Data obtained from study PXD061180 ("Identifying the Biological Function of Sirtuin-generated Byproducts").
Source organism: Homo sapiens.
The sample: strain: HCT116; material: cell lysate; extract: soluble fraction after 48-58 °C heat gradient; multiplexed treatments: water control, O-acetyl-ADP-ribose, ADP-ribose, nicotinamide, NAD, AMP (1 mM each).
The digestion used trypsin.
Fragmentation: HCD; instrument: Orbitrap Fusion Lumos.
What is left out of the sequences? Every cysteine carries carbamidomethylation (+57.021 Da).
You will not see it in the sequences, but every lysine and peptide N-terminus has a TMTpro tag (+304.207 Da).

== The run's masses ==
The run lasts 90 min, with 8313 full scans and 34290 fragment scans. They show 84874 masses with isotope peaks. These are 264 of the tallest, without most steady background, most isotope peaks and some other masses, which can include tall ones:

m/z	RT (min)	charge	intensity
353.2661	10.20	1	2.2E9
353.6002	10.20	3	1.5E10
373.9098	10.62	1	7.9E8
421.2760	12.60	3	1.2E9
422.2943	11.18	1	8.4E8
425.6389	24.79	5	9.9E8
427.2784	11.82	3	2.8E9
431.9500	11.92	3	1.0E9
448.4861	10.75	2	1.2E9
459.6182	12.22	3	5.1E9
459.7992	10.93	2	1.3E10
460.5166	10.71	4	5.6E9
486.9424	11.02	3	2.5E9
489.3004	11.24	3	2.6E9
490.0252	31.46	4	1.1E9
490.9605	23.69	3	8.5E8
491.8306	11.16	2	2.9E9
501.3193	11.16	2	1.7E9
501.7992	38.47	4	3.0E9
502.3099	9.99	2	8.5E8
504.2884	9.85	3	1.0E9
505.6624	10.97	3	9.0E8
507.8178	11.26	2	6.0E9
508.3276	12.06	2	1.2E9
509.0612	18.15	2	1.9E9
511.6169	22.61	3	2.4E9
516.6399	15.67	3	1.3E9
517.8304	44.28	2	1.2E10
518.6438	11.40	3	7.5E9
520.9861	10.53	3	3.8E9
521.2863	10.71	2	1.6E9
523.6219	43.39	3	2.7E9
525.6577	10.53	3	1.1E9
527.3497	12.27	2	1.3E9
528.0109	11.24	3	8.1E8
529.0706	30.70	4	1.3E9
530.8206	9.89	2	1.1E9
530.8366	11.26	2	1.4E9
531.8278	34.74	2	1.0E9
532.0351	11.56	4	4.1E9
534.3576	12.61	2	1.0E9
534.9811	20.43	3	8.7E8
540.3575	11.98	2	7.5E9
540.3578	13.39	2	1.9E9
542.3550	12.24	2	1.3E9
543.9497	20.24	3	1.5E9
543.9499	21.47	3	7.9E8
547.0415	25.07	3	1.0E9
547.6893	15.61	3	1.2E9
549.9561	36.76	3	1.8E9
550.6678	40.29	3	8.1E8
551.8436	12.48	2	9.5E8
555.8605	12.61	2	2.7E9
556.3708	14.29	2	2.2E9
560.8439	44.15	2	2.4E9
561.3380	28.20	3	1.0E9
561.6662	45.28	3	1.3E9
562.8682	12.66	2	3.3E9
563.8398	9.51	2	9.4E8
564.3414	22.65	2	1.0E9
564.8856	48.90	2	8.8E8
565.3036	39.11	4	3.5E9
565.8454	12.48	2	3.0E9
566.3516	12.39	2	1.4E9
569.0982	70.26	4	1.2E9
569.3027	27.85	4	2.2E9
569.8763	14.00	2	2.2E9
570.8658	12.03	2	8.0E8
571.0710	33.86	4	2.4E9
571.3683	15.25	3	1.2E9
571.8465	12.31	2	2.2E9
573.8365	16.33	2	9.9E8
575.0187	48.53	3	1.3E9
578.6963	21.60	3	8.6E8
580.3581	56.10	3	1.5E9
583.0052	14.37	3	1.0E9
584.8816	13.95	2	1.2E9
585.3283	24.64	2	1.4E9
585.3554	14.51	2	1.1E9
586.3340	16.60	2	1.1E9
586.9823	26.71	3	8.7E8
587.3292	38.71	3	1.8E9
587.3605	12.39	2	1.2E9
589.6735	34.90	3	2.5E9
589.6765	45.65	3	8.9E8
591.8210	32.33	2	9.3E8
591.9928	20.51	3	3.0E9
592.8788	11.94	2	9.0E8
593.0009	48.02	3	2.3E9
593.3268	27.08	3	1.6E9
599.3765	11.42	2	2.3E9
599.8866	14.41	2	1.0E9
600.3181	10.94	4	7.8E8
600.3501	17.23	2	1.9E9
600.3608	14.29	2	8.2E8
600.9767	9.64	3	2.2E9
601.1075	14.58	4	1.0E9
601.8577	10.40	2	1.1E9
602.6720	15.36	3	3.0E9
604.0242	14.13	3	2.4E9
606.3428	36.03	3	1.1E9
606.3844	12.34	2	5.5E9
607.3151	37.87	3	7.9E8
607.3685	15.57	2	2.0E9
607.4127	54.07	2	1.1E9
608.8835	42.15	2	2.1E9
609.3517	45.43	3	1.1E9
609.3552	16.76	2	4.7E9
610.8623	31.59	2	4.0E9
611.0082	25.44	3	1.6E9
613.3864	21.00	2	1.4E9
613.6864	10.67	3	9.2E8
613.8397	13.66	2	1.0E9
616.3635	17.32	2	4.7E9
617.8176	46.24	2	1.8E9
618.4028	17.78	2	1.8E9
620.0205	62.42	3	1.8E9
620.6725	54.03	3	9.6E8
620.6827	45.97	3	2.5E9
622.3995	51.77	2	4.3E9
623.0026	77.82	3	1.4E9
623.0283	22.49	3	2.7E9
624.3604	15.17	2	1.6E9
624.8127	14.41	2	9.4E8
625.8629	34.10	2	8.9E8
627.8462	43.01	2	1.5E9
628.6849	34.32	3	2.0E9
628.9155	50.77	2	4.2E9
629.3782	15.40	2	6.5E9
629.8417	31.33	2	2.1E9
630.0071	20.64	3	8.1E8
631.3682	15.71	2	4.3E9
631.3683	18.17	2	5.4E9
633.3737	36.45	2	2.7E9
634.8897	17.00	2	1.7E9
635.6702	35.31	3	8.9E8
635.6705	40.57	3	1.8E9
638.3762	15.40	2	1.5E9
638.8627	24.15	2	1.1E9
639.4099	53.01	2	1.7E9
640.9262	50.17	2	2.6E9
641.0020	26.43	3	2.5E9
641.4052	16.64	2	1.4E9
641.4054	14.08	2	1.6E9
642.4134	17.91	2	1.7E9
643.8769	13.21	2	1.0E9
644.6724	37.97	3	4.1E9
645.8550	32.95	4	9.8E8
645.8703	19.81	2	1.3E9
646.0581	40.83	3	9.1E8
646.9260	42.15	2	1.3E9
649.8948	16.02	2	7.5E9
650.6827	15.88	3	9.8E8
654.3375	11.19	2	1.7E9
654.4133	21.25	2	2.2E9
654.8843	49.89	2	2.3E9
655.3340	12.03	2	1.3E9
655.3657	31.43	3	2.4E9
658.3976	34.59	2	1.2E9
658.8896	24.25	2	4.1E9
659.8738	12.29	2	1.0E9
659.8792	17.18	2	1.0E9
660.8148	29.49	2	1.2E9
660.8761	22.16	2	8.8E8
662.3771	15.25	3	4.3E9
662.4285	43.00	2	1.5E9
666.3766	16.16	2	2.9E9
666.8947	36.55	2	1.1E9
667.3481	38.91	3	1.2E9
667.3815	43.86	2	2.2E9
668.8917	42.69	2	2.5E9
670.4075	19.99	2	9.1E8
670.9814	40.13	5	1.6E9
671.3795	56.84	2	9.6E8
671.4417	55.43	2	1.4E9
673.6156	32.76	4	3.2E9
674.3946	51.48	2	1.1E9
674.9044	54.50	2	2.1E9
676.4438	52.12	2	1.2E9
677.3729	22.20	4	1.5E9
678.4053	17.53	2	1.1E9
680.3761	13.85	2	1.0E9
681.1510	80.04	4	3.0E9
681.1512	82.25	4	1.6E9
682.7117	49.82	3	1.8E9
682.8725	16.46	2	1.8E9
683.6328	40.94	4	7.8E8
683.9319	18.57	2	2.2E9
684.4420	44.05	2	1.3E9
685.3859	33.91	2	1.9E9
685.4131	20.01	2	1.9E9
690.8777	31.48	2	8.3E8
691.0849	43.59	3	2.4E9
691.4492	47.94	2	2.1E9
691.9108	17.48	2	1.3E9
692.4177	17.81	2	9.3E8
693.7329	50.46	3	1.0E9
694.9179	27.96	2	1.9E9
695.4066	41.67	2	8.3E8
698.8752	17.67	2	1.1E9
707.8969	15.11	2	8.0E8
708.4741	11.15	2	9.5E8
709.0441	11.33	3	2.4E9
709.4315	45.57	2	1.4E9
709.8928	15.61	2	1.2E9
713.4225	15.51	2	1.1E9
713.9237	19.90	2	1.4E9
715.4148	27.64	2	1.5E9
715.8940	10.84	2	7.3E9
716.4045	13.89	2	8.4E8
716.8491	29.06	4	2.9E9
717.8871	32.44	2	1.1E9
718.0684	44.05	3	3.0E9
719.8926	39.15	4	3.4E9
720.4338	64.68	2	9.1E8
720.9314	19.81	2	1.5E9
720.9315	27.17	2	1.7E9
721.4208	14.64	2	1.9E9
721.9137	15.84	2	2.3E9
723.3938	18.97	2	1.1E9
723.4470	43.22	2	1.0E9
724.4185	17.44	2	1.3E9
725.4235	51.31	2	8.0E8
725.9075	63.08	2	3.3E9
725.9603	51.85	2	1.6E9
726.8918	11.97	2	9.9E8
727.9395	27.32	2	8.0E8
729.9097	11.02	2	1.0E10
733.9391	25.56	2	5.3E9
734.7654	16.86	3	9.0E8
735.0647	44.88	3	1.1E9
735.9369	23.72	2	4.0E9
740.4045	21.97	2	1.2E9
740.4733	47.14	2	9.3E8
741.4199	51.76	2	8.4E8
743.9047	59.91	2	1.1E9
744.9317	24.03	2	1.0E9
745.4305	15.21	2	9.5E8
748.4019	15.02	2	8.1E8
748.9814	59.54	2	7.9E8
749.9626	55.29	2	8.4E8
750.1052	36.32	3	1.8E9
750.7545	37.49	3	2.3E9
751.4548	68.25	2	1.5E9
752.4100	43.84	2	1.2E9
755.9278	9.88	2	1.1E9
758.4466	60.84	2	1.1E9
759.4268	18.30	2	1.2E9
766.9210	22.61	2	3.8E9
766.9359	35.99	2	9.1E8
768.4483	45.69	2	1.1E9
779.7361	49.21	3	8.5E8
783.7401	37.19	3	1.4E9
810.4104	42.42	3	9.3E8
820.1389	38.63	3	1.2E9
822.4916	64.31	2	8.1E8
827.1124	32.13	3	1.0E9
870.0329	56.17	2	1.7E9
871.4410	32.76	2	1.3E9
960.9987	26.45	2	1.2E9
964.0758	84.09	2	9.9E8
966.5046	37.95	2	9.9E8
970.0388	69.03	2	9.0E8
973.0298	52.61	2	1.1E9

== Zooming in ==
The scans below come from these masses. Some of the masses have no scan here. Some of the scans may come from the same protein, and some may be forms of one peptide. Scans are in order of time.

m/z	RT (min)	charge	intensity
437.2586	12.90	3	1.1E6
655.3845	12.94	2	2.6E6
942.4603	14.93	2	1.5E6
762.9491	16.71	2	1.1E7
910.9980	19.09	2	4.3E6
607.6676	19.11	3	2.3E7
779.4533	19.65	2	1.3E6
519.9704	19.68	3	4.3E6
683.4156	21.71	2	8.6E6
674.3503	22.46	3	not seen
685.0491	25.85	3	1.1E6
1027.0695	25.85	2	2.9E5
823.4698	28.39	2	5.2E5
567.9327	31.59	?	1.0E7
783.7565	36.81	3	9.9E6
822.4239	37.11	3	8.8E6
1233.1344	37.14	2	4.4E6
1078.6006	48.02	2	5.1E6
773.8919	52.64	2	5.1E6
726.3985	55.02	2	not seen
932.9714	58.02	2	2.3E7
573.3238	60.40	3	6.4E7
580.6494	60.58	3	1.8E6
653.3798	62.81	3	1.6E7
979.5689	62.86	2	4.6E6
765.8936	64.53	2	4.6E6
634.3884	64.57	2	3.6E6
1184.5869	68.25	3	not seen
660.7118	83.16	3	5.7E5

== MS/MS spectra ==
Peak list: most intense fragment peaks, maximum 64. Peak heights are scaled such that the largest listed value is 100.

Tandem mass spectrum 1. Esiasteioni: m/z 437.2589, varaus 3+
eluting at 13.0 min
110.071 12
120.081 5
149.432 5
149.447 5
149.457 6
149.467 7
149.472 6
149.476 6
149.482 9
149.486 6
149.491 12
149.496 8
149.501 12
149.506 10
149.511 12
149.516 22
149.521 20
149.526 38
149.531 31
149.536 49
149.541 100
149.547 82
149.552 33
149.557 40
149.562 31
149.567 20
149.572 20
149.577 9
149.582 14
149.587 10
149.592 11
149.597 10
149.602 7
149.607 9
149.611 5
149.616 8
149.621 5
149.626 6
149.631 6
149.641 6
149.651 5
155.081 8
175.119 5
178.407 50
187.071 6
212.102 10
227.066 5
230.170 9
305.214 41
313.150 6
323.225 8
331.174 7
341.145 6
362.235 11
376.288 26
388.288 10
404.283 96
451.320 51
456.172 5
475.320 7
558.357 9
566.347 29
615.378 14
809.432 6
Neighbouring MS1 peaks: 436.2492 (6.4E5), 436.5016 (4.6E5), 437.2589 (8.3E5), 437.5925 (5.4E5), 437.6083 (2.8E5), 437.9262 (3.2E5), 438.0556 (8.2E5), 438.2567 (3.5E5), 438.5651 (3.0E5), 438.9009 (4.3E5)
Assigned peaks: {"y1 +K": 451.320, "y2 +D": 566.347, "y5 +GGE": 809.432, "b1 +V": 404.283, "b3 +PG": 558.357, "b4 +G": 615.378, "a1": 376.288, "int PGG": 212.102, "int PGGE": 341.145, "int PGGED": 456.172, "intact tag": 305.214}
Likeliest peptide: VPGGEDK
ID confidence: very high, 98%
Protein: Proliferation marker protein Ki-67 (MKI67, P46013)

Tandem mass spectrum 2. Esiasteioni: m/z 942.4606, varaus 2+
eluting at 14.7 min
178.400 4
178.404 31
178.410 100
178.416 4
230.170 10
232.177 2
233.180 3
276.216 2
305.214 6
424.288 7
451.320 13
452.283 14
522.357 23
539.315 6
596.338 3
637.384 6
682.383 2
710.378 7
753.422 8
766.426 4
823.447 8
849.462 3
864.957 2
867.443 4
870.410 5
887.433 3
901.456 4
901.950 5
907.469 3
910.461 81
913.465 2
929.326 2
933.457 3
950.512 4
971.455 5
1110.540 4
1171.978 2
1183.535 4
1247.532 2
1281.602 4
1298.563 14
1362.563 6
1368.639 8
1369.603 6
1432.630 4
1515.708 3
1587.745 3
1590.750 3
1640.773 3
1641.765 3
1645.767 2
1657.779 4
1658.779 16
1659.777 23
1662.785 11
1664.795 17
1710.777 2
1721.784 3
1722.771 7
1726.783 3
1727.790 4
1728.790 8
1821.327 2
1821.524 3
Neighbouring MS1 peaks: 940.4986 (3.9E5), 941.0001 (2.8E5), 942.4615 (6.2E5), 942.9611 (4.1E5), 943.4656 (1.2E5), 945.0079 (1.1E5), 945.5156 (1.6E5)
Assigned peaks: {"y1 +K": 451.320, "y2 +A": 522.357, "y3 +D": 637.384, "y4 +E": 766.426, "y5 +M[+15.9949]": 913.465, "y10": 1432.630, "b1 +F": 452.283, "b2 +S": 539.315, "b3 +G": 596.338, "b4 +N": 710.378, "b5 +C": 870.410, "b6 +T": 971.455, "b8 +M[+15.9949]E": 1247.532, "b9 +D": 1362.563, "y5-CH4SO": 849.462, "y6-CH4SO": 950.512, "y7-CH4SO": 1110.540, "y9-CH4SO": 1281.602, "y10-CH4SO": 1368.639, "b8-CH4SO": 1183.535, "b9-CH4SO": 1298.563, "b10-CH4SO": 1369.603, "a1": 424.288, "a4": 682.383, "prec-CH4SO++": 910.461, "prec-H2O++": 933.457, "intact tag": 305.214}
Likeliest peptide: FSGNCTM[+15.9949]EDAK
ID confidence: very high, 99%
Protein: Dipeptidyl peptidase 3 (DPP3, Q9NY33)

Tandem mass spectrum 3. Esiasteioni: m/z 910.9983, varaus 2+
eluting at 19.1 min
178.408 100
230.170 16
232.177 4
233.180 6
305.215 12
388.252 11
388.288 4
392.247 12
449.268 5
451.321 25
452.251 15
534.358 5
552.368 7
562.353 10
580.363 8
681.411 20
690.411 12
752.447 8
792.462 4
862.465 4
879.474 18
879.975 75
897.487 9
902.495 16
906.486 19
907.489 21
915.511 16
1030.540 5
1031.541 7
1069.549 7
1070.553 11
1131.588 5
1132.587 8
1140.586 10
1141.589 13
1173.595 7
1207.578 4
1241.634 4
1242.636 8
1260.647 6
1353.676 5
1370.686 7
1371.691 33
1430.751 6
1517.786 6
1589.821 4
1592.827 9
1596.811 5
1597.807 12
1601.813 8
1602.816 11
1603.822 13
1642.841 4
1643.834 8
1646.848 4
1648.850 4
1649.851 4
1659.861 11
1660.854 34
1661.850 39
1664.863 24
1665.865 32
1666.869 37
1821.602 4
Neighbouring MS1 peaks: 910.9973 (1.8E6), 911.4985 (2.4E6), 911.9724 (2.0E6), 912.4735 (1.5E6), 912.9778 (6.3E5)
Assigned peaks: {"y1 +K": 451.321, "y2 +E": 580.363, "y3 +T": 681.411, "y4 +A": 752.447, "y5 +Y": 915.511, "y6 +D": 1030.540, "y7 +T": 1131.588, "b1 +S": 392.247, "b2 +G": 449.268, "b3 +L": 562.353, "b4 +Q": 690.411, "b6 +TD": 906.486, "b7 +Y": 1069.549, "b8 +A": 1140.586, "b9 +T": 1241.634, "b10 +E": 1370.686, "a3": 534.358, "intact tag": 305.215, "b6 M+1": 907.489, "b8 M+1": 1141.589}
Likeliest peptide: SGLQTDYATEK
ID confidence: very high, 99%
Protein: Proliferation marker protein Ki-67 (MKI67, P46013)

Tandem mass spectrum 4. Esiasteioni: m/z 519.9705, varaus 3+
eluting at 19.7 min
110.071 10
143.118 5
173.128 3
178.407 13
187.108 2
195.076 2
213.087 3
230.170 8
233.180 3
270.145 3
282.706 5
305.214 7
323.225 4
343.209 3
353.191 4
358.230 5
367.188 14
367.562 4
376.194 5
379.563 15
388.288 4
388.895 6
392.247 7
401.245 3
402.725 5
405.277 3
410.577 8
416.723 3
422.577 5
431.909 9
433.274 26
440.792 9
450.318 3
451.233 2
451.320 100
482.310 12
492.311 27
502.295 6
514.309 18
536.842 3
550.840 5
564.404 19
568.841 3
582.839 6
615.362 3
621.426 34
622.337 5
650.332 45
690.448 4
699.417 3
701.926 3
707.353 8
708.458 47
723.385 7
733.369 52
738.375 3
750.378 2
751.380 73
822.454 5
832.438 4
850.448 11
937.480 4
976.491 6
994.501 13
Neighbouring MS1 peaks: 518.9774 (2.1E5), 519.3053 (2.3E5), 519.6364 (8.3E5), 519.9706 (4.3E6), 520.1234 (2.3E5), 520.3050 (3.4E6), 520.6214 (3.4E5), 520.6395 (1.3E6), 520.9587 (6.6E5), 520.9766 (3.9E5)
Assigned peaks: {"y1 +K": 451.320, "y2 +L": 564.404, "y2++": 282.706, "y3 +G": 621.426, "y4 +S": 708.458, "b1 +S": 392.247, "b3 +EE": 650.332, "b4 +T": 751.380, "b5 +V": 850.448, "b6 +S": 937.480, "b7 +G": 994.501, "y4-H2O": 690.448, "b4-H2O": 733.369, "b5-H2O": 832.438, "b7-H2O": 976.491, "a3": 622.337, "a4": 723.385, "a5": 822.454, "int VS": 187.108, "intact tag": 305.214}
Likeliest peptide: SEETVSGLK
ID confidence: very high, 99%
Protein: Cleavage and polyadenylation specificity factor subunit 1 (CPSF1, Q10570)

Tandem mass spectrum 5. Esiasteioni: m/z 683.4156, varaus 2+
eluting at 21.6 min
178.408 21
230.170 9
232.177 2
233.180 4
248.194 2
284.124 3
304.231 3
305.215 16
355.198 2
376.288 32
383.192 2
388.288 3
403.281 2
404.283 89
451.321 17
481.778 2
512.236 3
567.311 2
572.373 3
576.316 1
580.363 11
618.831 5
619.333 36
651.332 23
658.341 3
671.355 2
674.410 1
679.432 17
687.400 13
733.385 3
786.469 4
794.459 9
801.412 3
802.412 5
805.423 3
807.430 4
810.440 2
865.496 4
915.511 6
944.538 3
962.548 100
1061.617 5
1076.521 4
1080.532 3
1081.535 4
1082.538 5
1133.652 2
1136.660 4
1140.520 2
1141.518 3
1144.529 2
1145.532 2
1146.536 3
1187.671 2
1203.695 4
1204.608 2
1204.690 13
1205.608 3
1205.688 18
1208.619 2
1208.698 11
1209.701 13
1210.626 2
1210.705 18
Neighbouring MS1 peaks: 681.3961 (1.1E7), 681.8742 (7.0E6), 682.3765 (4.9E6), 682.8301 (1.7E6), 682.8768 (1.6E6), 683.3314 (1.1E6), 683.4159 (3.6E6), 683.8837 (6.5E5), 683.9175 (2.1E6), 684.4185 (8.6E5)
Assigned peaks: {"y1 +K": 451.321, "y2 +E": 580.363, "y3 +V": 679.432, "y4 +D": 794.459, "y5 +A": 865.496, "y6 +P": 962.548, "y6++": 481.778, "b1 +V": 404.283, "b3 +PA": 572.373, "b4 +D": 687.400, "b5 +V": 786.469, "b6 +E": 915.511, "y6-H2O": 944.538, "a1": 376.288, "prec-H2O++": 674.410, "int PAD": 284.124, "int PADV": 383.192, "int PADVE": 512.236, "intact tag": 305.215}
Likeliest peptide: VPADVEK
ID confidence: very high, 99%
Protein: Sorting nexin-30 (SNX30, Q5VWJ9)

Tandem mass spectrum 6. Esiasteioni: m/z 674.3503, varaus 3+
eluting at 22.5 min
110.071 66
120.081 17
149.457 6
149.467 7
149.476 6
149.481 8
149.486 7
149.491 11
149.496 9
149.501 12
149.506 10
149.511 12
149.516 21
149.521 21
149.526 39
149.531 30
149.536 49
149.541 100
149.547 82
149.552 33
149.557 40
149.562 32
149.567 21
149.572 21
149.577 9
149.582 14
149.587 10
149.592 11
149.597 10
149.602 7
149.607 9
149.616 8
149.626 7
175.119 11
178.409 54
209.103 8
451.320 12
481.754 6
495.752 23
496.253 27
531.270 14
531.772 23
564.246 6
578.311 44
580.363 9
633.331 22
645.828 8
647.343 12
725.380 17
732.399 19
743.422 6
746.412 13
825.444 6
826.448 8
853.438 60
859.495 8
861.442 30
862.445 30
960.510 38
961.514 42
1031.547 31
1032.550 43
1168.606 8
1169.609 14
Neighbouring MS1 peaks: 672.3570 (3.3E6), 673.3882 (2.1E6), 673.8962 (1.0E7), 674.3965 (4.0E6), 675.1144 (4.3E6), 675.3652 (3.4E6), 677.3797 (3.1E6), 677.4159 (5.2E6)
Assigned peaks: {"y1 +R": 175.119, "y6": 633.331, "y7 +V": 732.399, "y8 +E": 861.442, "y9 +V": 960.510, "y10 +A": 1031.547, "y11 +H": 1168.606, "b3 +SAD": 578.311, "b4 +F": 725.380, "b5 +Q": 853.438, "b6++ +H": 495.752, "b7++ +A": 531.270, "a5": 825.444, "imm(H)": 110.071, "imm(F)": 120.081, "b6++ M+1": 496.253, "y8 M+1": 862.445, "y9 M+1": 961.514}
Likeliest peptide: SADFQHAVEVGSTNVR
ID confidence: very high, 99%
Protein: Pyridoxal phosphate homeostasis protein (PLPBP, O94903)

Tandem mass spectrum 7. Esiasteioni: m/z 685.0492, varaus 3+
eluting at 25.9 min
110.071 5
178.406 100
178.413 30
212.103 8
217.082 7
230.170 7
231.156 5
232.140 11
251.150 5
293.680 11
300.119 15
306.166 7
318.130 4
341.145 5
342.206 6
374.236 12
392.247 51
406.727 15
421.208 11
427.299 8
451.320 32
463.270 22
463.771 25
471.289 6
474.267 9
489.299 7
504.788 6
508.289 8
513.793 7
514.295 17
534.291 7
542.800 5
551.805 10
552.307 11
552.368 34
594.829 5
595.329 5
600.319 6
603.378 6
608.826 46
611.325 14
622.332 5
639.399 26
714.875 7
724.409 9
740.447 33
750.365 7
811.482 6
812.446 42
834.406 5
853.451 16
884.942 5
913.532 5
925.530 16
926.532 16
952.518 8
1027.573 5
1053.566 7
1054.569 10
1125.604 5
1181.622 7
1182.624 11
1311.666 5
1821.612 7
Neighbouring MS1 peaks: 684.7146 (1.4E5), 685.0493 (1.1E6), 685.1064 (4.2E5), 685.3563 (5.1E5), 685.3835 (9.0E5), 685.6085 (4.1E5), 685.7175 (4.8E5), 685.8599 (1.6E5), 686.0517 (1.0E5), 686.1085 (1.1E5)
Assigned peaks: {"y1 +K": 451.320, "y2 +T": 552.368, "y3 +S": 639.399, "y4 +T": 740.447, "y5 +A": 811.482, "b1 +S": 392.247, "b2 +P": 489.299, "b5 +PPE": 812.446, "b6 +L": 925.530, "b2-H2O": 471.289, "int TDT-H2O": 300.119, "int TDT": 318.130, "int PPPE": 421.208, "int PPPEL": 534.291, "b6 M+1": 926.532}
Likeliest peptide: SPPPELTDTATSTK
ID confidence: very high, 99%
Protein: Proliferation marker protein Ki-67 (MKI67, P46013)

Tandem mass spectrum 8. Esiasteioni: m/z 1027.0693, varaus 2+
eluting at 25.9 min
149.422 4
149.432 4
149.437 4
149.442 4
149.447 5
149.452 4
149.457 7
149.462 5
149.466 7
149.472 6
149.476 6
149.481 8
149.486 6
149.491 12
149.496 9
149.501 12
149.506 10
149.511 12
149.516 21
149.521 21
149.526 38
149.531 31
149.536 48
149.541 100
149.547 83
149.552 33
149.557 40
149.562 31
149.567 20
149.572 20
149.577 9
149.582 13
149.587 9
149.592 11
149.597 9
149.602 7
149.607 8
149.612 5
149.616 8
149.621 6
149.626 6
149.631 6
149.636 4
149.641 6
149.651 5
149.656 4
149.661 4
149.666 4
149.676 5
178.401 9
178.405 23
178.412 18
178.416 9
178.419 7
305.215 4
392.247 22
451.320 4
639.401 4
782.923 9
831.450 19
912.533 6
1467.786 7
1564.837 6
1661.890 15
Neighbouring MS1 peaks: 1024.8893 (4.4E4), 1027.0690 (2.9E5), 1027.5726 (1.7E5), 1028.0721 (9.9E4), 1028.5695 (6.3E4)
The same neutral mass as scan 7, in a different charge state and at about the same time. Recurring here: scan 7's b1, y1 and y3.
Assigned peaks: {"y1 +K": 451.320, "y3 +ST": 639.401, "y6 +TAT": 912.533, "y11": 1467.786, "y12 +P": 1564.837, "y12++": 782.923, "y13 +P": 1661.890, "y13++": 831.450, "b1 +S": 392.247, "intact tag": 305.215}
Likeliest peptide: SPPPELTDTATSTK
ID confidence: high, 90%
Protein: Proliferation marker protein Ki-67 (MKI67, P46013)

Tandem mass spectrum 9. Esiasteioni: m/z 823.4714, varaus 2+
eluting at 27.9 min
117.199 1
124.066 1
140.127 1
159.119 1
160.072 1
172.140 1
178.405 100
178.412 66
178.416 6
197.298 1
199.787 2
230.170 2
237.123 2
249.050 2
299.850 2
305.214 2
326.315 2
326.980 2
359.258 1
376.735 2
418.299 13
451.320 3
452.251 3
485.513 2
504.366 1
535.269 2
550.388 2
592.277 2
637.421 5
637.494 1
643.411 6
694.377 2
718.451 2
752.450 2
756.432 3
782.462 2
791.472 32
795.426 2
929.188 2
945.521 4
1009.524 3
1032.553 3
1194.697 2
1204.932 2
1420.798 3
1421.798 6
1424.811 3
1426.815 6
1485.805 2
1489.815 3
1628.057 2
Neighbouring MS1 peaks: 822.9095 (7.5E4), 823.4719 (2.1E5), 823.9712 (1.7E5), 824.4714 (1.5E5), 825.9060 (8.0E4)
Assigned peaks: {"y1 +K": 451.320, "y2 +V": 550.388, "y3 +S": 637.421, "y4 +D": 752.450, "y8": 1194.697, "b1 +M[+15.9949]": 452.251, "b3 +LE": 694.377, "b4 +T": 795.426, "b6 +VD": 1009.524, "b6-CH4SO": 945.521, "b7-CH4SO": 1032.553, "prec-CH4SO++": 791.472, "intact tag": 305.214}
Likeliest peptide: M[+15.9949]LETVDSVK
ID confidence: high, 90%
Protein: Pyridoxal phosphate homeostasis protein (PLPBP, O94903)

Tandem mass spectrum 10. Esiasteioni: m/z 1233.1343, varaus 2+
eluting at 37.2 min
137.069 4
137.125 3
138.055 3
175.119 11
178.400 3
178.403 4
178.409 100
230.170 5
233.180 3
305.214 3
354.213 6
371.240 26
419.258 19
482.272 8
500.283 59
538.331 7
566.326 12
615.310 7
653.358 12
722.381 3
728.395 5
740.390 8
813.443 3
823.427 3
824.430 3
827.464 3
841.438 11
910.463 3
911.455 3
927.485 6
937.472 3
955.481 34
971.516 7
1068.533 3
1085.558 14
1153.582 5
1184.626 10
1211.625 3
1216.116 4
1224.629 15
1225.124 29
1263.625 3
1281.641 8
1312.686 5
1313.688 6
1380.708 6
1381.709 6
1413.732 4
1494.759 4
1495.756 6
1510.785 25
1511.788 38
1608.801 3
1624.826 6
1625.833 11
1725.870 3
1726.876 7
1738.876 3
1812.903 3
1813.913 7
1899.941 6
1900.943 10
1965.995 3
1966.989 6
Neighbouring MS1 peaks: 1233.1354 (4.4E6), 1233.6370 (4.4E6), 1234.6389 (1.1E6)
Assigned peaks: {"y1 +R": 175.119, "y3 +PV": 371.240, "y4 +E": 500.283, "y5 +D": 615.310, "y6 +I": 728.395, "y7 +V": 827.464, "y9 +GS": 971.516, "y10 +N": 1085.558, "y11 +V": 1184.626, "y12 +Q": 1312.686, "y13 +T": 1413.732, "y14 +P": 1510.785, "y15 +N": 1624.826, "y16 +T": 1725.870, "y17 +S": 1812.903, "y18 +S": 1899.941, "b1 +N": 419.258, "b2 +F": 566.326, "b3 +S": 653.358, "b4 +S": 740.390, "b5 +T": 841.438, "b6 +N": 955.481, "b8 +PT": 1153.582, "b9 +Q": 1281.641, "b10 +V": 1380.708, "b11 +N": 1494.759, "b16": 1965.995, "y3-NH3": 354.213, "y4-H2O": 482.272, "y10-NH3": 1068.533, "b4-H2O": 722.381, "b5-H2O": 823.427, "b6-H2O": 937.472, "b9-H2O": 1263.625, "a2": 538.331, "a5": 813.443, "a6": 927.485, "prec-NH3++": 1224.629, "intact tag": 305.214, "b5-H2O M+1": 824.430, "prec-NH3++ M+1": 1225.124, "y12 M+1": 1313.688, "b10 M+1": 1381.709, "b11 M+1": 1495.756, "y14 M+1": 1511.788, "y15 M+1": 1625.833, "y18 M+1": 1900.943, "b16 M+1": 1966.989}
Likeliest peptide: NFSSTNPTQVNGSVIDEPVR
ID confidence: very high, 99%
Protein: Proliferation marker protein Ki-67 (MKI67, P46013)

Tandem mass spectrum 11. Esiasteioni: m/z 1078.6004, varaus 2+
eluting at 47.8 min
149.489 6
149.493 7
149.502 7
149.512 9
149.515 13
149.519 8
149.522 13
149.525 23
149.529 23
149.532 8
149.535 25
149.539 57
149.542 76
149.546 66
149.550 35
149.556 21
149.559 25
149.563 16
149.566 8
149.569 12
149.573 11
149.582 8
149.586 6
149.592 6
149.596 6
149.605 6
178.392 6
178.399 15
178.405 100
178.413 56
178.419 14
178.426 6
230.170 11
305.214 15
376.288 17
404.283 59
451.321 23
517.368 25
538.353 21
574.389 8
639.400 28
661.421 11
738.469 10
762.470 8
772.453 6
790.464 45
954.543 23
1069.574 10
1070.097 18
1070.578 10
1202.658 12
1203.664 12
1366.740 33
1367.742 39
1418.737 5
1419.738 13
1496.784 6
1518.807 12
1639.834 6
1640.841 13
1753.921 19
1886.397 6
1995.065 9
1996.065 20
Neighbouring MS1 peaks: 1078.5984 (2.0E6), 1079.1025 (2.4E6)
Assigned peaks: {"y1 +K": 451.321, "y2 +S": 538.353, "y3 +T": 639.400, "y4 +V": 738.469, "y6 +SE": 954.543, "y7 +D": 1069.574, "y10 +PSL": 1366.740, "y13 +GSE": 1639.834, "b1 +V": 404.283, "b2 +L": 517.368, "b3 +G": 574.389, "b4 +S": 661.421, "b5 +E": 790.464, "b9": 1202.658, "b11 +SE": 1418.737, "b5-H2O": 772.453, "a1": 376.288, "a5": 762.470, "prec-NH3++": 1070.097, "intact tag": 305.214, "y7 M+1": 1070.578, "b9 M+1": 1203.664, "y10 M+1": 1367.742}
Likeliest peptide: VLGSEPSLDSEVTSK
ID confidence: very high, 99%
Protein: Dipeptidyl peptidase 3 (DPP3, Q9NY33)

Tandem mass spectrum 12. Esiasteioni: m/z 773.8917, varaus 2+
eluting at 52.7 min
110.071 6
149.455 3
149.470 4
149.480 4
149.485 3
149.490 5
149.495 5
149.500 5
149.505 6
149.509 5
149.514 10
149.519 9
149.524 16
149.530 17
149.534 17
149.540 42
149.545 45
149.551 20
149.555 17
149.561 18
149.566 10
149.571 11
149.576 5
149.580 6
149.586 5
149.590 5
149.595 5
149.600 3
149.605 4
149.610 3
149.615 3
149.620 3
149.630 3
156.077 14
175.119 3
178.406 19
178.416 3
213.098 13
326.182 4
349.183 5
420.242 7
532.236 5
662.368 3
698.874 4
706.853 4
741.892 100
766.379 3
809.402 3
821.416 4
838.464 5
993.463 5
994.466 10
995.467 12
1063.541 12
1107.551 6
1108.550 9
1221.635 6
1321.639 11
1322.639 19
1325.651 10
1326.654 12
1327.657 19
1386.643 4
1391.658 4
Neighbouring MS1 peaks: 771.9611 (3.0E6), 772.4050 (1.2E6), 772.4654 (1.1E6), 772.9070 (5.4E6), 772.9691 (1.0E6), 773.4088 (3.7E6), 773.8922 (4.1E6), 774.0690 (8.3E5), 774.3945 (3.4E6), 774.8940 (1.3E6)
Assigned peaks: {"y1 +R": 175.119, "y3 +SS": 349.183, "b1 +D": 420.242, "b3 +IE": 662.368, "b4 +M[+15.9949]": 809.402, "y7-CH4SO": 821.416, "y9-CH4SO": 1063.541, "b8-CH4SO": 1221.635, "prec-CH4SO++": 741.892}
Likeliest peptide: DIEM[+15.9949]FLESSR
ID confidence: high, 90%
Protein: Striatin-interacting protein 1 (STRIP1, Q5VSL9)

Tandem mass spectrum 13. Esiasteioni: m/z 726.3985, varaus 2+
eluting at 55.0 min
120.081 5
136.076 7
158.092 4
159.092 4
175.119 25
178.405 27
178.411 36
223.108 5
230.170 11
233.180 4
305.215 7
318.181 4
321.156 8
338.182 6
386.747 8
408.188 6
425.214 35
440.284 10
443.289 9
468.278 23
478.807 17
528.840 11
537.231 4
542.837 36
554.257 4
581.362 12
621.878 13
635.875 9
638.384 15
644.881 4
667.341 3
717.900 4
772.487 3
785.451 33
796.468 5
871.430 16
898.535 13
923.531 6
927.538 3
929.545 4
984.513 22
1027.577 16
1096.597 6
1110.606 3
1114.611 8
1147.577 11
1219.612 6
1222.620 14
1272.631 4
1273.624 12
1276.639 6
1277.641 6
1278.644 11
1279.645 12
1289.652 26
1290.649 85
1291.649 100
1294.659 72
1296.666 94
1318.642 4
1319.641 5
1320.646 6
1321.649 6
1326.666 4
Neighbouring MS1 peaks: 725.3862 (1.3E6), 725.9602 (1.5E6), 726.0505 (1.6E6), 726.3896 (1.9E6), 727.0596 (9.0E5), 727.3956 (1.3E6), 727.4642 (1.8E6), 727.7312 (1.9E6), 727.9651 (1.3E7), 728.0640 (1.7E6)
Assigned peaks: {"y1 +R": 175.119, "y2 +Y": 338.182, "y3 +S": 425.214, "y4 +E": 554.257, "y5 +I": 667.341, "y7 +GF": 871.430, "y8 +I": 984.513, "b1 +Y": 468.278, "b2 +I": 581.362, "b3 +G": 638.384, "b4 +F": 785.451, "b5 +I": 898.535, "b6 +E": 1027.577, "b7 +S": 1114.611, "y1-NH3": 158.092, "y2-NH3": 321.156, "y3-NH3": 408.188, "y4-NH3": 537.231, "b7-H2O": 1096.597, "a1": 440.284, "int IGF": 318.181, "imm(F)": 120.081, "imm(Y)": 136.076, "intact tag": 305.215}
Likeliest peptide: YIGFIESYR
ID confidence: very high, 99%
Protein: Dipeptidyl peptidase 3 (DPP3, Q9NY33)

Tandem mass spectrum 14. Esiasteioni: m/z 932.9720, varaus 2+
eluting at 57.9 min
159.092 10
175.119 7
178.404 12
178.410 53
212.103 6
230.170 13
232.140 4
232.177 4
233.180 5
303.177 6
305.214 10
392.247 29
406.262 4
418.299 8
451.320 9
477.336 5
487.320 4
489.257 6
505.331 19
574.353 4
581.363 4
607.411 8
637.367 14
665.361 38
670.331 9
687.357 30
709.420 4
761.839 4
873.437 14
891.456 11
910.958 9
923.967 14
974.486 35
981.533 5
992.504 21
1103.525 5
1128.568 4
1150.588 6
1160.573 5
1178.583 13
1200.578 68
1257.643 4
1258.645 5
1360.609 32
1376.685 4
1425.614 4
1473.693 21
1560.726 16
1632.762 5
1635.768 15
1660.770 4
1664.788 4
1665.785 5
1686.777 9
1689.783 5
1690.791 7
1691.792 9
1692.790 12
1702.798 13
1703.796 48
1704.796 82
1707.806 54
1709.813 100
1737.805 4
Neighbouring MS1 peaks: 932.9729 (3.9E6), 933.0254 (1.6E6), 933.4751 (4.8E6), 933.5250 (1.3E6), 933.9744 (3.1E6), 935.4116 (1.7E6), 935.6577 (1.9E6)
Assigned peaks: {"y1 +R": 175.119, "y2 +G": 232.140, "y3 +A": 303.177, "y4 +W": 489.257, "y6 +PT": 687.357, "y7 +W": 873.437, "y8 +T": 974.486, "y9 +E": 1103.525, "y10 +P": 1200.578, "y11 +C": 1360.609, "y12 +L": 1473.693, "b1 +S": 392.247, "b2 +L": 505.331, "b3 +C": 665.361, "b5 +PE": 891.456, "b6 +T": 992.504, "b7 +W": 1178.583, "b9 +PT": 1376.685, "y6-NH3": 670.331, "b2-H2O": 487.320, "b7-H2O": 1160.573, "a2": 477.336, "a3": 637.367, "a7": 1150.588, "prec-H2O++": 923.967, "imm(W)": 159.092, "intact tag": 305.214}
Likeliest peptide: SLCPETWPTWAGR
ID confidence: very high, 99%
Protein: Unconventional myosin-Ic (MYO1C, O00159)

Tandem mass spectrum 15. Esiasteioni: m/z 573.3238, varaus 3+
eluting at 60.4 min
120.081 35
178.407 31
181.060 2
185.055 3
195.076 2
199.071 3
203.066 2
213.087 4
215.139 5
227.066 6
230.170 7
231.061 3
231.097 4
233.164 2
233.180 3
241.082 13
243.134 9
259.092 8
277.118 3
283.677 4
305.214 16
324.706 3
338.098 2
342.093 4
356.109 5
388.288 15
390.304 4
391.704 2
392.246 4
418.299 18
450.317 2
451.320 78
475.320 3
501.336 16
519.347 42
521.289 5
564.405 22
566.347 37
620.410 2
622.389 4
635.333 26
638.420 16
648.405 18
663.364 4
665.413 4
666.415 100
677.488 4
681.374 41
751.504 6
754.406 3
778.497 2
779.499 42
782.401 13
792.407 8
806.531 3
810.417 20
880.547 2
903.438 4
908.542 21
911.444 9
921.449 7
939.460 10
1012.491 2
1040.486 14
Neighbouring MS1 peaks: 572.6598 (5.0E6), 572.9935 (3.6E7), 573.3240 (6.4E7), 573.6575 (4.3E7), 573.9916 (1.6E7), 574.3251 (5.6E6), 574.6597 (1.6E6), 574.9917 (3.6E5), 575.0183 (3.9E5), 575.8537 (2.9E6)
Assigned peaks: {"y1 +K": 451.320, "y2 +D": 566.347, "y2++": 283.677, "y3 +D": 681.374, "y4 +E": 810.417, "y5 +E": 939.460, "b1 +L": 418.299, "b2 +T": 519.347, "b3 +F": 666.415, "b4 +L": 779.499, "b5 +E": 908.542, "y3-H2O": 663.364, "y4-H2O": 792.407, "y5-H2O": 921.449, "b2-H2O": 501.336, "b3-H2O": 648.405, "a1": 390.304, "a3": 638.420, "a4": 751.504, "a5": 880.547, "int DD-CO": 203.066, "int LE-CO": 215.139, "int DD": 231.061, "int EE-CO": 231.097, "int EE-H2O": 241.082, "int LE": 243.134, "int EE": 259.092, "imm(F)": 120.081, "intact tag": 305.214}
Likeliest peptide: LTFLEEDDK
ID confidence: very high, 99%
Protein: Dipeptidyl peptidase 3 (DPP3, Q9NY33)

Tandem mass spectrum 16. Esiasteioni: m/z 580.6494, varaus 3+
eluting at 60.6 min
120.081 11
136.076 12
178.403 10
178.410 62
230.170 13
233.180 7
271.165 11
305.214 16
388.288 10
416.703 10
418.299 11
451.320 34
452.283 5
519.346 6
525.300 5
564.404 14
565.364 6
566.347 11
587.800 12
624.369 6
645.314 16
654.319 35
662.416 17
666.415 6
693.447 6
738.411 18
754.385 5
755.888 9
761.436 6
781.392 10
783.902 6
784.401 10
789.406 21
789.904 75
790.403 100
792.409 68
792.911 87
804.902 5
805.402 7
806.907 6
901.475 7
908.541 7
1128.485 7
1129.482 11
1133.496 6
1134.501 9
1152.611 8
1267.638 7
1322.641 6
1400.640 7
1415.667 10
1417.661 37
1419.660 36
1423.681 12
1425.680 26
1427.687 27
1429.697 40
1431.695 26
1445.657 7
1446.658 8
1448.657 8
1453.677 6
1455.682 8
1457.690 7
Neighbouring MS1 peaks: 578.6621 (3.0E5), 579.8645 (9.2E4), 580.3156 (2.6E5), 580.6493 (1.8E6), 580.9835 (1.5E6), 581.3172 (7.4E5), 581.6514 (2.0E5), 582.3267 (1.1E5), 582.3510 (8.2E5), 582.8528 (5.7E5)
Assigned peaks: {"y1 +K": 451.320, "y2 +D": 566.347, "y4++ +E[+21.9819]D": 416.703, "y8": 1322.641, "b1 +L": 418.299, "b2 +T": 519.346, "b3 +F": 666.415, "b5 +LE": 908.541, "imm(F)": 120.081, "intact tag": 305.214}
Likeliest peptide: LTFLEEDDK with a sodium ion in place of a proton (+21.982 Da) (unlocalised)
ID confidence: low, 40%
Protein: Dipeptidyl peptidase 3 (DPP3, Q9NY33), if the peptide is right

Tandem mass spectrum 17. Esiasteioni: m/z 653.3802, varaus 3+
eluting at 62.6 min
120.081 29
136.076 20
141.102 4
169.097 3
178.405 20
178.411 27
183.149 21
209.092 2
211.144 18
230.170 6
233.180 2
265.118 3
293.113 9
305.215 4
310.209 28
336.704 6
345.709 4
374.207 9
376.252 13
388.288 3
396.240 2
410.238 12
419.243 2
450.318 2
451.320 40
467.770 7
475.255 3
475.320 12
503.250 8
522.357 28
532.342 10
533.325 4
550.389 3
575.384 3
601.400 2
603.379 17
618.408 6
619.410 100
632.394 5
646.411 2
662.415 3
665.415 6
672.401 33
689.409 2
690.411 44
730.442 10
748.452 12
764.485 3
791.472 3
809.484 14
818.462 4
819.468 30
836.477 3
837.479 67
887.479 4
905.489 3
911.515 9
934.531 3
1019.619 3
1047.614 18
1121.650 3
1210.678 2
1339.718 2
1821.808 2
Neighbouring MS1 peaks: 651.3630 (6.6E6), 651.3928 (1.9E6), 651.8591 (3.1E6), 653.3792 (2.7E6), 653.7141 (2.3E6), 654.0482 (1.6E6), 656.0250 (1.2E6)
Assigned peaks: {"y1 +K": 451.320, "y2 +A": 522.357, "y3 +P": 619.410, "y3++": 310.209, "y4 +E": 748.452, "y5 +Y": 911.515, "y7 +PL": 1121.650, "b1 +A": 376.252, "b2 +V": 475.320, "b3 +G": 532.342, "b4 +A": 603.379, "b5 +S": 690.411, "b6 +F": 837.479, "b7 +P": 934.531, "b8 +L": 1047.614, "b9 +Y": 1210.678, "b10 +E": 1339.718, "y3-H2O": 601.400, "y4-H2O": 730.442, "b5-H2O": 672.401, "b6-H2O": 819.468, "a4": 575.384, "a5": 662.415, "a6": 809.484, "a8": 1019.619, "int PA-CO": 141.102, "int PA": 169.097, "int PL-CO": 183.149, "int PL": 211.144, "int YE-CO": 265.118, "int YE": 293.113, "int PLY": 374.207, "int PLYE": 503.250, "imm(F)": 120.081, "imm(Y)": 136.076, "intact tag": 305.215}
Likeliest peptide: AVGASFPLYEPAK
ID confidence: very high, 99%
Protein: Proliferation marker protein Ki-67 (MKI67, P46013)

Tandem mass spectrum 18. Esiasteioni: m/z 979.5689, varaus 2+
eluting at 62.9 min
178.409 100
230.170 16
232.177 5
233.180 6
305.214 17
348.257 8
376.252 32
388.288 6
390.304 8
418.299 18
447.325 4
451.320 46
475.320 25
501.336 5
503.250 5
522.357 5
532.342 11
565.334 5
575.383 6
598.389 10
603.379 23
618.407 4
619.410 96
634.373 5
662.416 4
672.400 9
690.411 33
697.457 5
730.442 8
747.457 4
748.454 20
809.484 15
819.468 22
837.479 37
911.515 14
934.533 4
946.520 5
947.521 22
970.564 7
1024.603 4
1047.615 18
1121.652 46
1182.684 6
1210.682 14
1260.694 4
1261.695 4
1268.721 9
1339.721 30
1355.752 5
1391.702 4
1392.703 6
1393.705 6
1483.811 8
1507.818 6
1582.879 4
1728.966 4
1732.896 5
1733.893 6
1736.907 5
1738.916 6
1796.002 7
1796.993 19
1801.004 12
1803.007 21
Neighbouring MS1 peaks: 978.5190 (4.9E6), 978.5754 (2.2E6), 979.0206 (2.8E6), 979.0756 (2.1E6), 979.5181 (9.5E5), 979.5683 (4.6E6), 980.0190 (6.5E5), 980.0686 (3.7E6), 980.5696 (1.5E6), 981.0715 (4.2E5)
Same neutral mass as scan 17, in a different charge state and at about the same time. Recurring here: scan 17's b9, b10, y1, y2, y3, y4, y5 and y7.
Assigned peaks: {"y1 +K": 451.320, "y2 +A": 522.357, "y3 +P": 619.410, "y4 +E": 748.454, "y5 +Y": 911.515, "y6 +L": 1024.603, "y7 +P": 1121.652, "y8 +F": 1268.721, "y9 +S": 1355.752, "y11 +GA": 1483.811, "y12 +V": 1582.879, "b1 +A": 376.252, "b2 +V": 475.320, "b3 +G": 532.342, "b4 +A": 603.379, "b5 +S": 690.411, "b6 +F": 837.479, "b7 +P": 934.533, "b8 +L": 1047.615, "b9 +Y": 1210.682, "b10 +E": 1339.721, "b12 +PA": 1507.818, "y4-H2O": 730.442, "b5-H2O": 672.400, "b6-H2O": 819.468, "a1": 348.257, "a2": 447.325, "a4": 575.383, "a5": 662.416, "a6": 809.484, "a9": 1182.684, "prec-H2O++": 970.564, "int PLYE": 503.250, "intact tag": 305.214}
Likeliest peptide: AVGASFPLYEPAK
ID confidence: very high, 99%
Protein: Proliferation marker protein Ki-67 (MKI67, P46013)

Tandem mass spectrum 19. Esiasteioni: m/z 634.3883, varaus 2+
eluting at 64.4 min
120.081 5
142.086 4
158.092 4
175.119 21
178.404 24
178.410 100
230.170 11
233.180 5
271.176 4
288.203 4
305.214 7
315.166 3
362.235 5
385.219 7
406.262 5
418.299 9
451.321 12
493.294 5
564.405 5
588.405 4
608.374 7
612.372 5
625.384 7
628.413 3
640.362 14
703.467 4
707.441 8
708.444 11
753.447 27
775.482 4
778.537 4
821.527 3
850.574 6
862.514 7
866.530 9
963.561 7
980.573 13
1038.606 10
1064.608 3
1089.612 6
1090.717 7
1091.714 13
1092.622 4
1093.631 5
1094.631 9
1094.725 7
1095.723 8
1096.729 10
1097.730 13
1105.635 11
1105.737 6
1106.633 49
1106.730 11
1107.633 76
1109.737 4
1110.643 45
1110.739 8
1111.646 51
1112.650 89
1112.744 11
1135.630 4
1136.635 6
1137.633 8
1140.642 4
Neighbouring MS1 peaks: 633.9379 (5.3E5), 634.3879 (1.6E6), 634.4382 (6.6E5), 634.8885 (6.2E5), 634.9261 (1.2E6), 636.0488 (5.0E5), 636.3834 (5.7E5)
Assigned peaks: {"y1 +R": 175.119, "y2 +L": 288.203, "y5 +LLN": 628.413, "y6 +F": 775.482, "y7 +S": 862.514, "b1 +T": 406.262, "b2 +S": 493.294, "b3 +F": 640.362, "b4 +L": 753.447, "b5 +L": 866.530, "b6 +N": 980.573, "y1-NH3": 158.092, "y2-NH3": 271.176, "y3-NH3": 385.219, "a3": 612.372, "prec-H2O++": 625.384, "imm(F)": 120.081, "intact tag": 305.214}
Likeliest peptide: TSFLLNLR
ID confidence: very high, 99%
Protein: Unconventional myosin-Ic (MYO1C, O00159)

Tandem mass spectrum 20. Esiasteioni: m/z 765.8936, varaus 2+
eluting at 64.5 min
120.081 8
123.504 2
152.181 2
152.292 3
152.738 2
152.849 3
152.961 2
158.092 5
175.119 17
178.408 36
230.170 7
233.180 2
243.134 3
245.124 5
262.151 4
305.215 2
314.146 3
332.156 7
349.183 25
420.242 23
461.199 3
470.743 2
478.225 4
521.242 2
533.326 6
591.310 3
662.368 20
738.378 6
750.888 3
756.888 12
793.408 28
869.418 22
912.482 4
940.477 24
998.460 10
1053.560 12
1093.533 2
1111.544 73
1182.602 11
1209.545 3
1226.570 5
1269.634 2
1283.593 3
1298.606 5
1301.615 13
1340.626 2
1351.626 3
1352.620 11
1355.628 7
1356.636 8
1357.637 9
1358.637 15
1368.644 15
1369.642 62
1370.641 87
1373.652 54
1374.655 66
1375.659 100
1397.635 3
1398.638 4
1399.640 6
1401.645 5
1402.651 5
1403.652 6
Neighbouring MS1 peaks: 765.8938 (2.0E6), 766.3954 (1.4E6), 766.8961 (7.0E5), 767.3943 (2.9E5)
Against scan 12, the neutral mass is about 16.00 Da lighter. Recurring here: that scan's b1, b3, y1 and y3. Moved by the same mass: that scan's b4 to 793.408.
Assigned peaks: {"y1 +R": 175.119, "y2 +S": 262.151, "y3 +S": 349.183, "y4 +E": 478.225, "y5 +L": 591.310, "y6 +F": 738.378, "y7 +M": 869.418, "y8 +E": 998.460, "y9 +I": 1111.544, "b1 +D": 420.242, "b2 +I": 533.326, "b3 +E": 662.368, "b4 +M": 793.408, "b5 +F": 940.477, "b6 +L": 1053.560, "b7 +E": 1182.602, "b8 +S": 1269.634, "y1-NH3": 158.092, "y2-NH3": 245.124, "y3-NH3": 332.156, "y4-NH3": 461.199, "y9-H2O": 1093.533, "a5": 912.482, "prec-H2O++": 756.888, "int IEMF": 521.242, "imm(F)": 120.081, "intact tag": 305.215}
Likeliest peptide: DIEMFLESSR
ID confidence: very high, 99%
Protein: Striatin-interacting protein 1 (STRIP1, Q5VSL9)

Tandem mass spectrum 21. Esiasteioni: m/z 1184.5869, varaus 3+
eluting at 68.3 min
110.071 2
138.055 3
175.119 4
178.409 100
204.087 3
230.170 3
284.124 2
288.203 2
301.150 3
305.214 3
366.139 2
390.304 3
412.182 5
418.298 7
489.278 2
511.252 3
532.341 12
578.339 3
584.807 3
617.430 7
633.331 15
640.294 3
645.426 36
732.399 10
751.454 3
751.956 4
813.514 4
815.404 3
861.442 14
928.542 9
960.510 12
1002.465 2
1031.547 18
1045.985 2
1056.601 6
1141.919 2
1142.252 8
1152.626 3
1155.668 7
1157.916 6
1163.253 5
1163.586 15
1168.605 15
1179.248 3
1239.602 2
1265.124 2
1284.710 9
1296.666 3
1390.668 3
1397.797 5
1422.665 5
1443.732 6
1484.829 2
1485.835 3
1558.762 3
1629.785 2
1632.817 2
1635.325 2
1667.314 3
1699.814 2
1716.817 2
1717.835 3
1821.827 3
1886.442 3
Compared with scan 6, the neutral mass is about 1530.71 Da heavier. Shared peaks include that scan's y1, y6, y7, y8, y9, y10 and y11.
Assigned peaks: {"y1 +R": 175.119, "y4 +TNV": 489.278, "y6 +GS": 633.331, "y7 +V": 732.399, "y8 +E": 861.442, "y9 +V": 960.510, "y10 +A": 1031.547, "y11 +H": 1168.605, "y11++": 584.807, "y12 +Q": 1296.666, "y13 +F": 1443.732, "y14 +D": 1558.762, "y15 +A": 1629.785, "y15++": 815.404, "y16 +S": 1716.817, "b1 +L": 418.298, "b2 +N": 532.341, "b3 +I": 645.426, "b5 +PA": 813.514, "b6 +D": 928.542, "b7 +Q": 1056.601, "b8 +V": 1155.668, "b9 +E": 1284.710, "b10 +L": 1397.797, "b11 +S": 1484.829, "y16-NH3": 1699.814, "a1": 390.304, "a3": 617.430, "prec-CH4SO+++": 1163.253, "int PAD": 284.124, "int PADQ": 412.182, "int PADQV": 511.252, "int PADQVE": 640.294, "imm(H)": 110.071, "intact tag": 305.214, "prec-CH4SO+++ M+1": 1163.586, "b11 M+1": 1485.835, "y16 M+1": 1717.835}
Likeliest peptide: LNIPADQVELSM[+15.9949]GM[+15.9949]SADFQHAVEVGSTNVR
ID confidence: very high, 99%
Protein: Pyridoxal phosphate homeostasis protein (PLPBP, O94903)

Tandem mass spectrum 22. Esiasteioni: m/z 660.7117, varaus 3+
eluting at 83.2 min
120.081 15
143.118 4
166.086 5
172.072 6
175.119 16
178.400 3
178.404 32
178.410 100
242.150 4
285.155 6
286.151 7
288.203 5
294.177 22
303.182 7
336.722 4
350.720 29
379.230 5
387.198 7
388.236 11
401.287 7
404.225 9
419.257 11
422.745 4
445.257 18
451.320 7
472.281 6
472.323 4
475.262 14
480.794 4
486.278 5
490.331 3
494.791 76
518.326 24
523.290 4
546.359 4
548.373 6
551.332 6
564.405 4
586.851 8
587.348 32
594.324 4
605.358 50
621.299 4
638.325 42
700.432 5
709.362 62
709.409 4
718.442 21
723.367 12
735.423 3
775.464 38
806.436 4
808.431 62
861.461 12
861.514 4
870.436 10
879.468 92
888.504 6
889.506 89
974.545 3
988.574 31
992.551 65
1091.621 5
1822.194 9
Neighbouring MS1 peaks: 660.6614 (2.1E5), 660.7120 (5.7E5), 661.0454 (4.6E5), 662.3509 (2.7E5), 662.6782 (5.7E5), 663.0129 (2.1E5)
Assigned peaks: {"y1 +R": 175.119, "y3 +TQ": 404.225, "y4 +A": 475.262, "y5 +Y": 638.325, "y6 +A": 709.362, "y7 +V": 808.431, "y8 +A": 879.468, "y9 +L": 992.551, "y10 +V": 1091.621, "b1 +N": 419.257, "b2 +V": 518.326, "b3 +S": 605.358, "b4 +L": 718.442, "b5 +G": 775.464, "b6 +N": 889.506, "b7 +V": 988.574, "y2-NH3": 286.151, "y3-NH3": 387.198, "y5-NH3": 621.299, "y8-H2O": 861.461, "y9-H2O": 974.545, "b3-H2O": 587.348, "b4-H2O": 700.432, "a2": 490.331, "a6": 861.514, "int GN": 172.072, "int AVA": 242.150, "int LGN": 285.155}
Likeliest peptide: NVSLGNVLAVAYATQR
ID confidence: very high, 99%
Protein: Dipeptidyl peptidase 3 (DPP3, Q9NY33)

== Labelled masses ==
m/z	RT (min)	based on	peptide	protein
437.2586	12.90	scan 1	VPGGEDK	MKI67
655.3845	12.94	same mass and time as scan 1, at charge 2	VPGGEDK	MKI67
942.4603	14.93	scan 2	FSGNCTM[+15.9949]EDAK	DPP3
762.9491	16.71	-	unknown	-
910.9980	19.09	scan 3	SGLQTDYATEK	MKI67
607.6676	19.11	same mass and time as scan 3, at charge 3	SGLQTDYATEK	MKI67
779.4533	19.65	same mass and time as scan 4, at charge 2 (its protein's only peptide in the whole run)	SEETVSGLK	CPSF1 (rests on one peptide)
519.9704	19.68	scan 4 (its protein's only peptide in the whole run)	SEETVSGLK	CPSF1 (rests on one peptide)
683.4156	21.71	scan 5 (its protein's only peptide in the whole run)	VPADVEK	SNX30 (rests on one peptide)
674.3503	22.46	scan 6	SADFQHAVEVGSTNVR	PLPBP
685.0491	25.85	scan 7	SPPPELTDTATSTK	MKI67
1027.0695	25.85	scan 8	SPPPELTDTATSTK	MKI67
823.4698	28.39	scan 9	M[+15.9949]LETVDSVK	PLPBP
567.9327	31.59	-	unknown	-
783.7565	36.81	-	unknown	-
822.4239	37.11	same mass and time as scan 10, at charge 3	NFSSTNPTQVNGSVIDEPVR	MKI67
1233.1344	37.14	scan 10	NFSSTNPTQVNGSVIDEPVR	MKI67
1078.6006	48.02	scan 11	VLGSEPSLDSEVTSK	DPP3
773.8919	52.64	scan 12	DIEM[+15.9949]FLESSR	STRIP1
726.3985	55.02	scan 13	YIGFIESYR	DPP3
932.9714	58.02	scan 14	SLCPETWPTWAGR	MYO1C
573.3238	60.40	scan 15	LTFLEEDDK	DPP3
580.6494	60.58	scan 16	LTFLEEDDK, carrying a sodium ion in place of a proton (+21.982 Da) at an undetermined site (only a guess)	DPP3, if the peptide is right
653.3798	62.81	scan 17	AVGASFPLYEPAK	MKI67
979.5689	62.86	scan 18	AVGASFPLYEPAK	MKI67
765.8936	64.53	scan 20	DIEMFLESSR	STRIP1
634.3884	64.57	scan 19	TSFLLNLR	MYO1C
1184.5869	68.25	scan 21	LNIPADQVELSM[+15.9949]GM[+15.9949]SADFQHAVEVGSTNVR	PLPBP
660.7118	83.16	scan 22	NVSLGNVLAVAYATQR	DPP3

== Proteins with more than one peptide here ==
- Scans 1, 3, 7, 8, 10, 17 and 18: 5 peptides of Proliferation marker protein Ki-67 (MKI67, P46013). These scans cover residues 62-81, 264-274, 332-344, 1423-1429 and 2588-2601 of its 3256 residues.
- Scans 2, 11, 13, 15 and 22: 5 peptides of Dipeptidyl peptidase 3 (DPP3, Q9NY33). These scans cover residues 172-182, 219-233, 311-319, 406-421 and 424-432 of its 737 residues. Scan 16 may belong here too.
- Scans 6, 9 and 21: 3 peptides of Pyridoxal phosphate homeostasis protein (PLPBP, O94903). These scans cover residues 113-121 and 212-241 of its 275 residues.
- Scans 14 and 19: 2 peptides of Unconventional myosin-Ic (MYO1C, O00159). These scans cover residues 677-689 and 814-821 of its 1063 residues.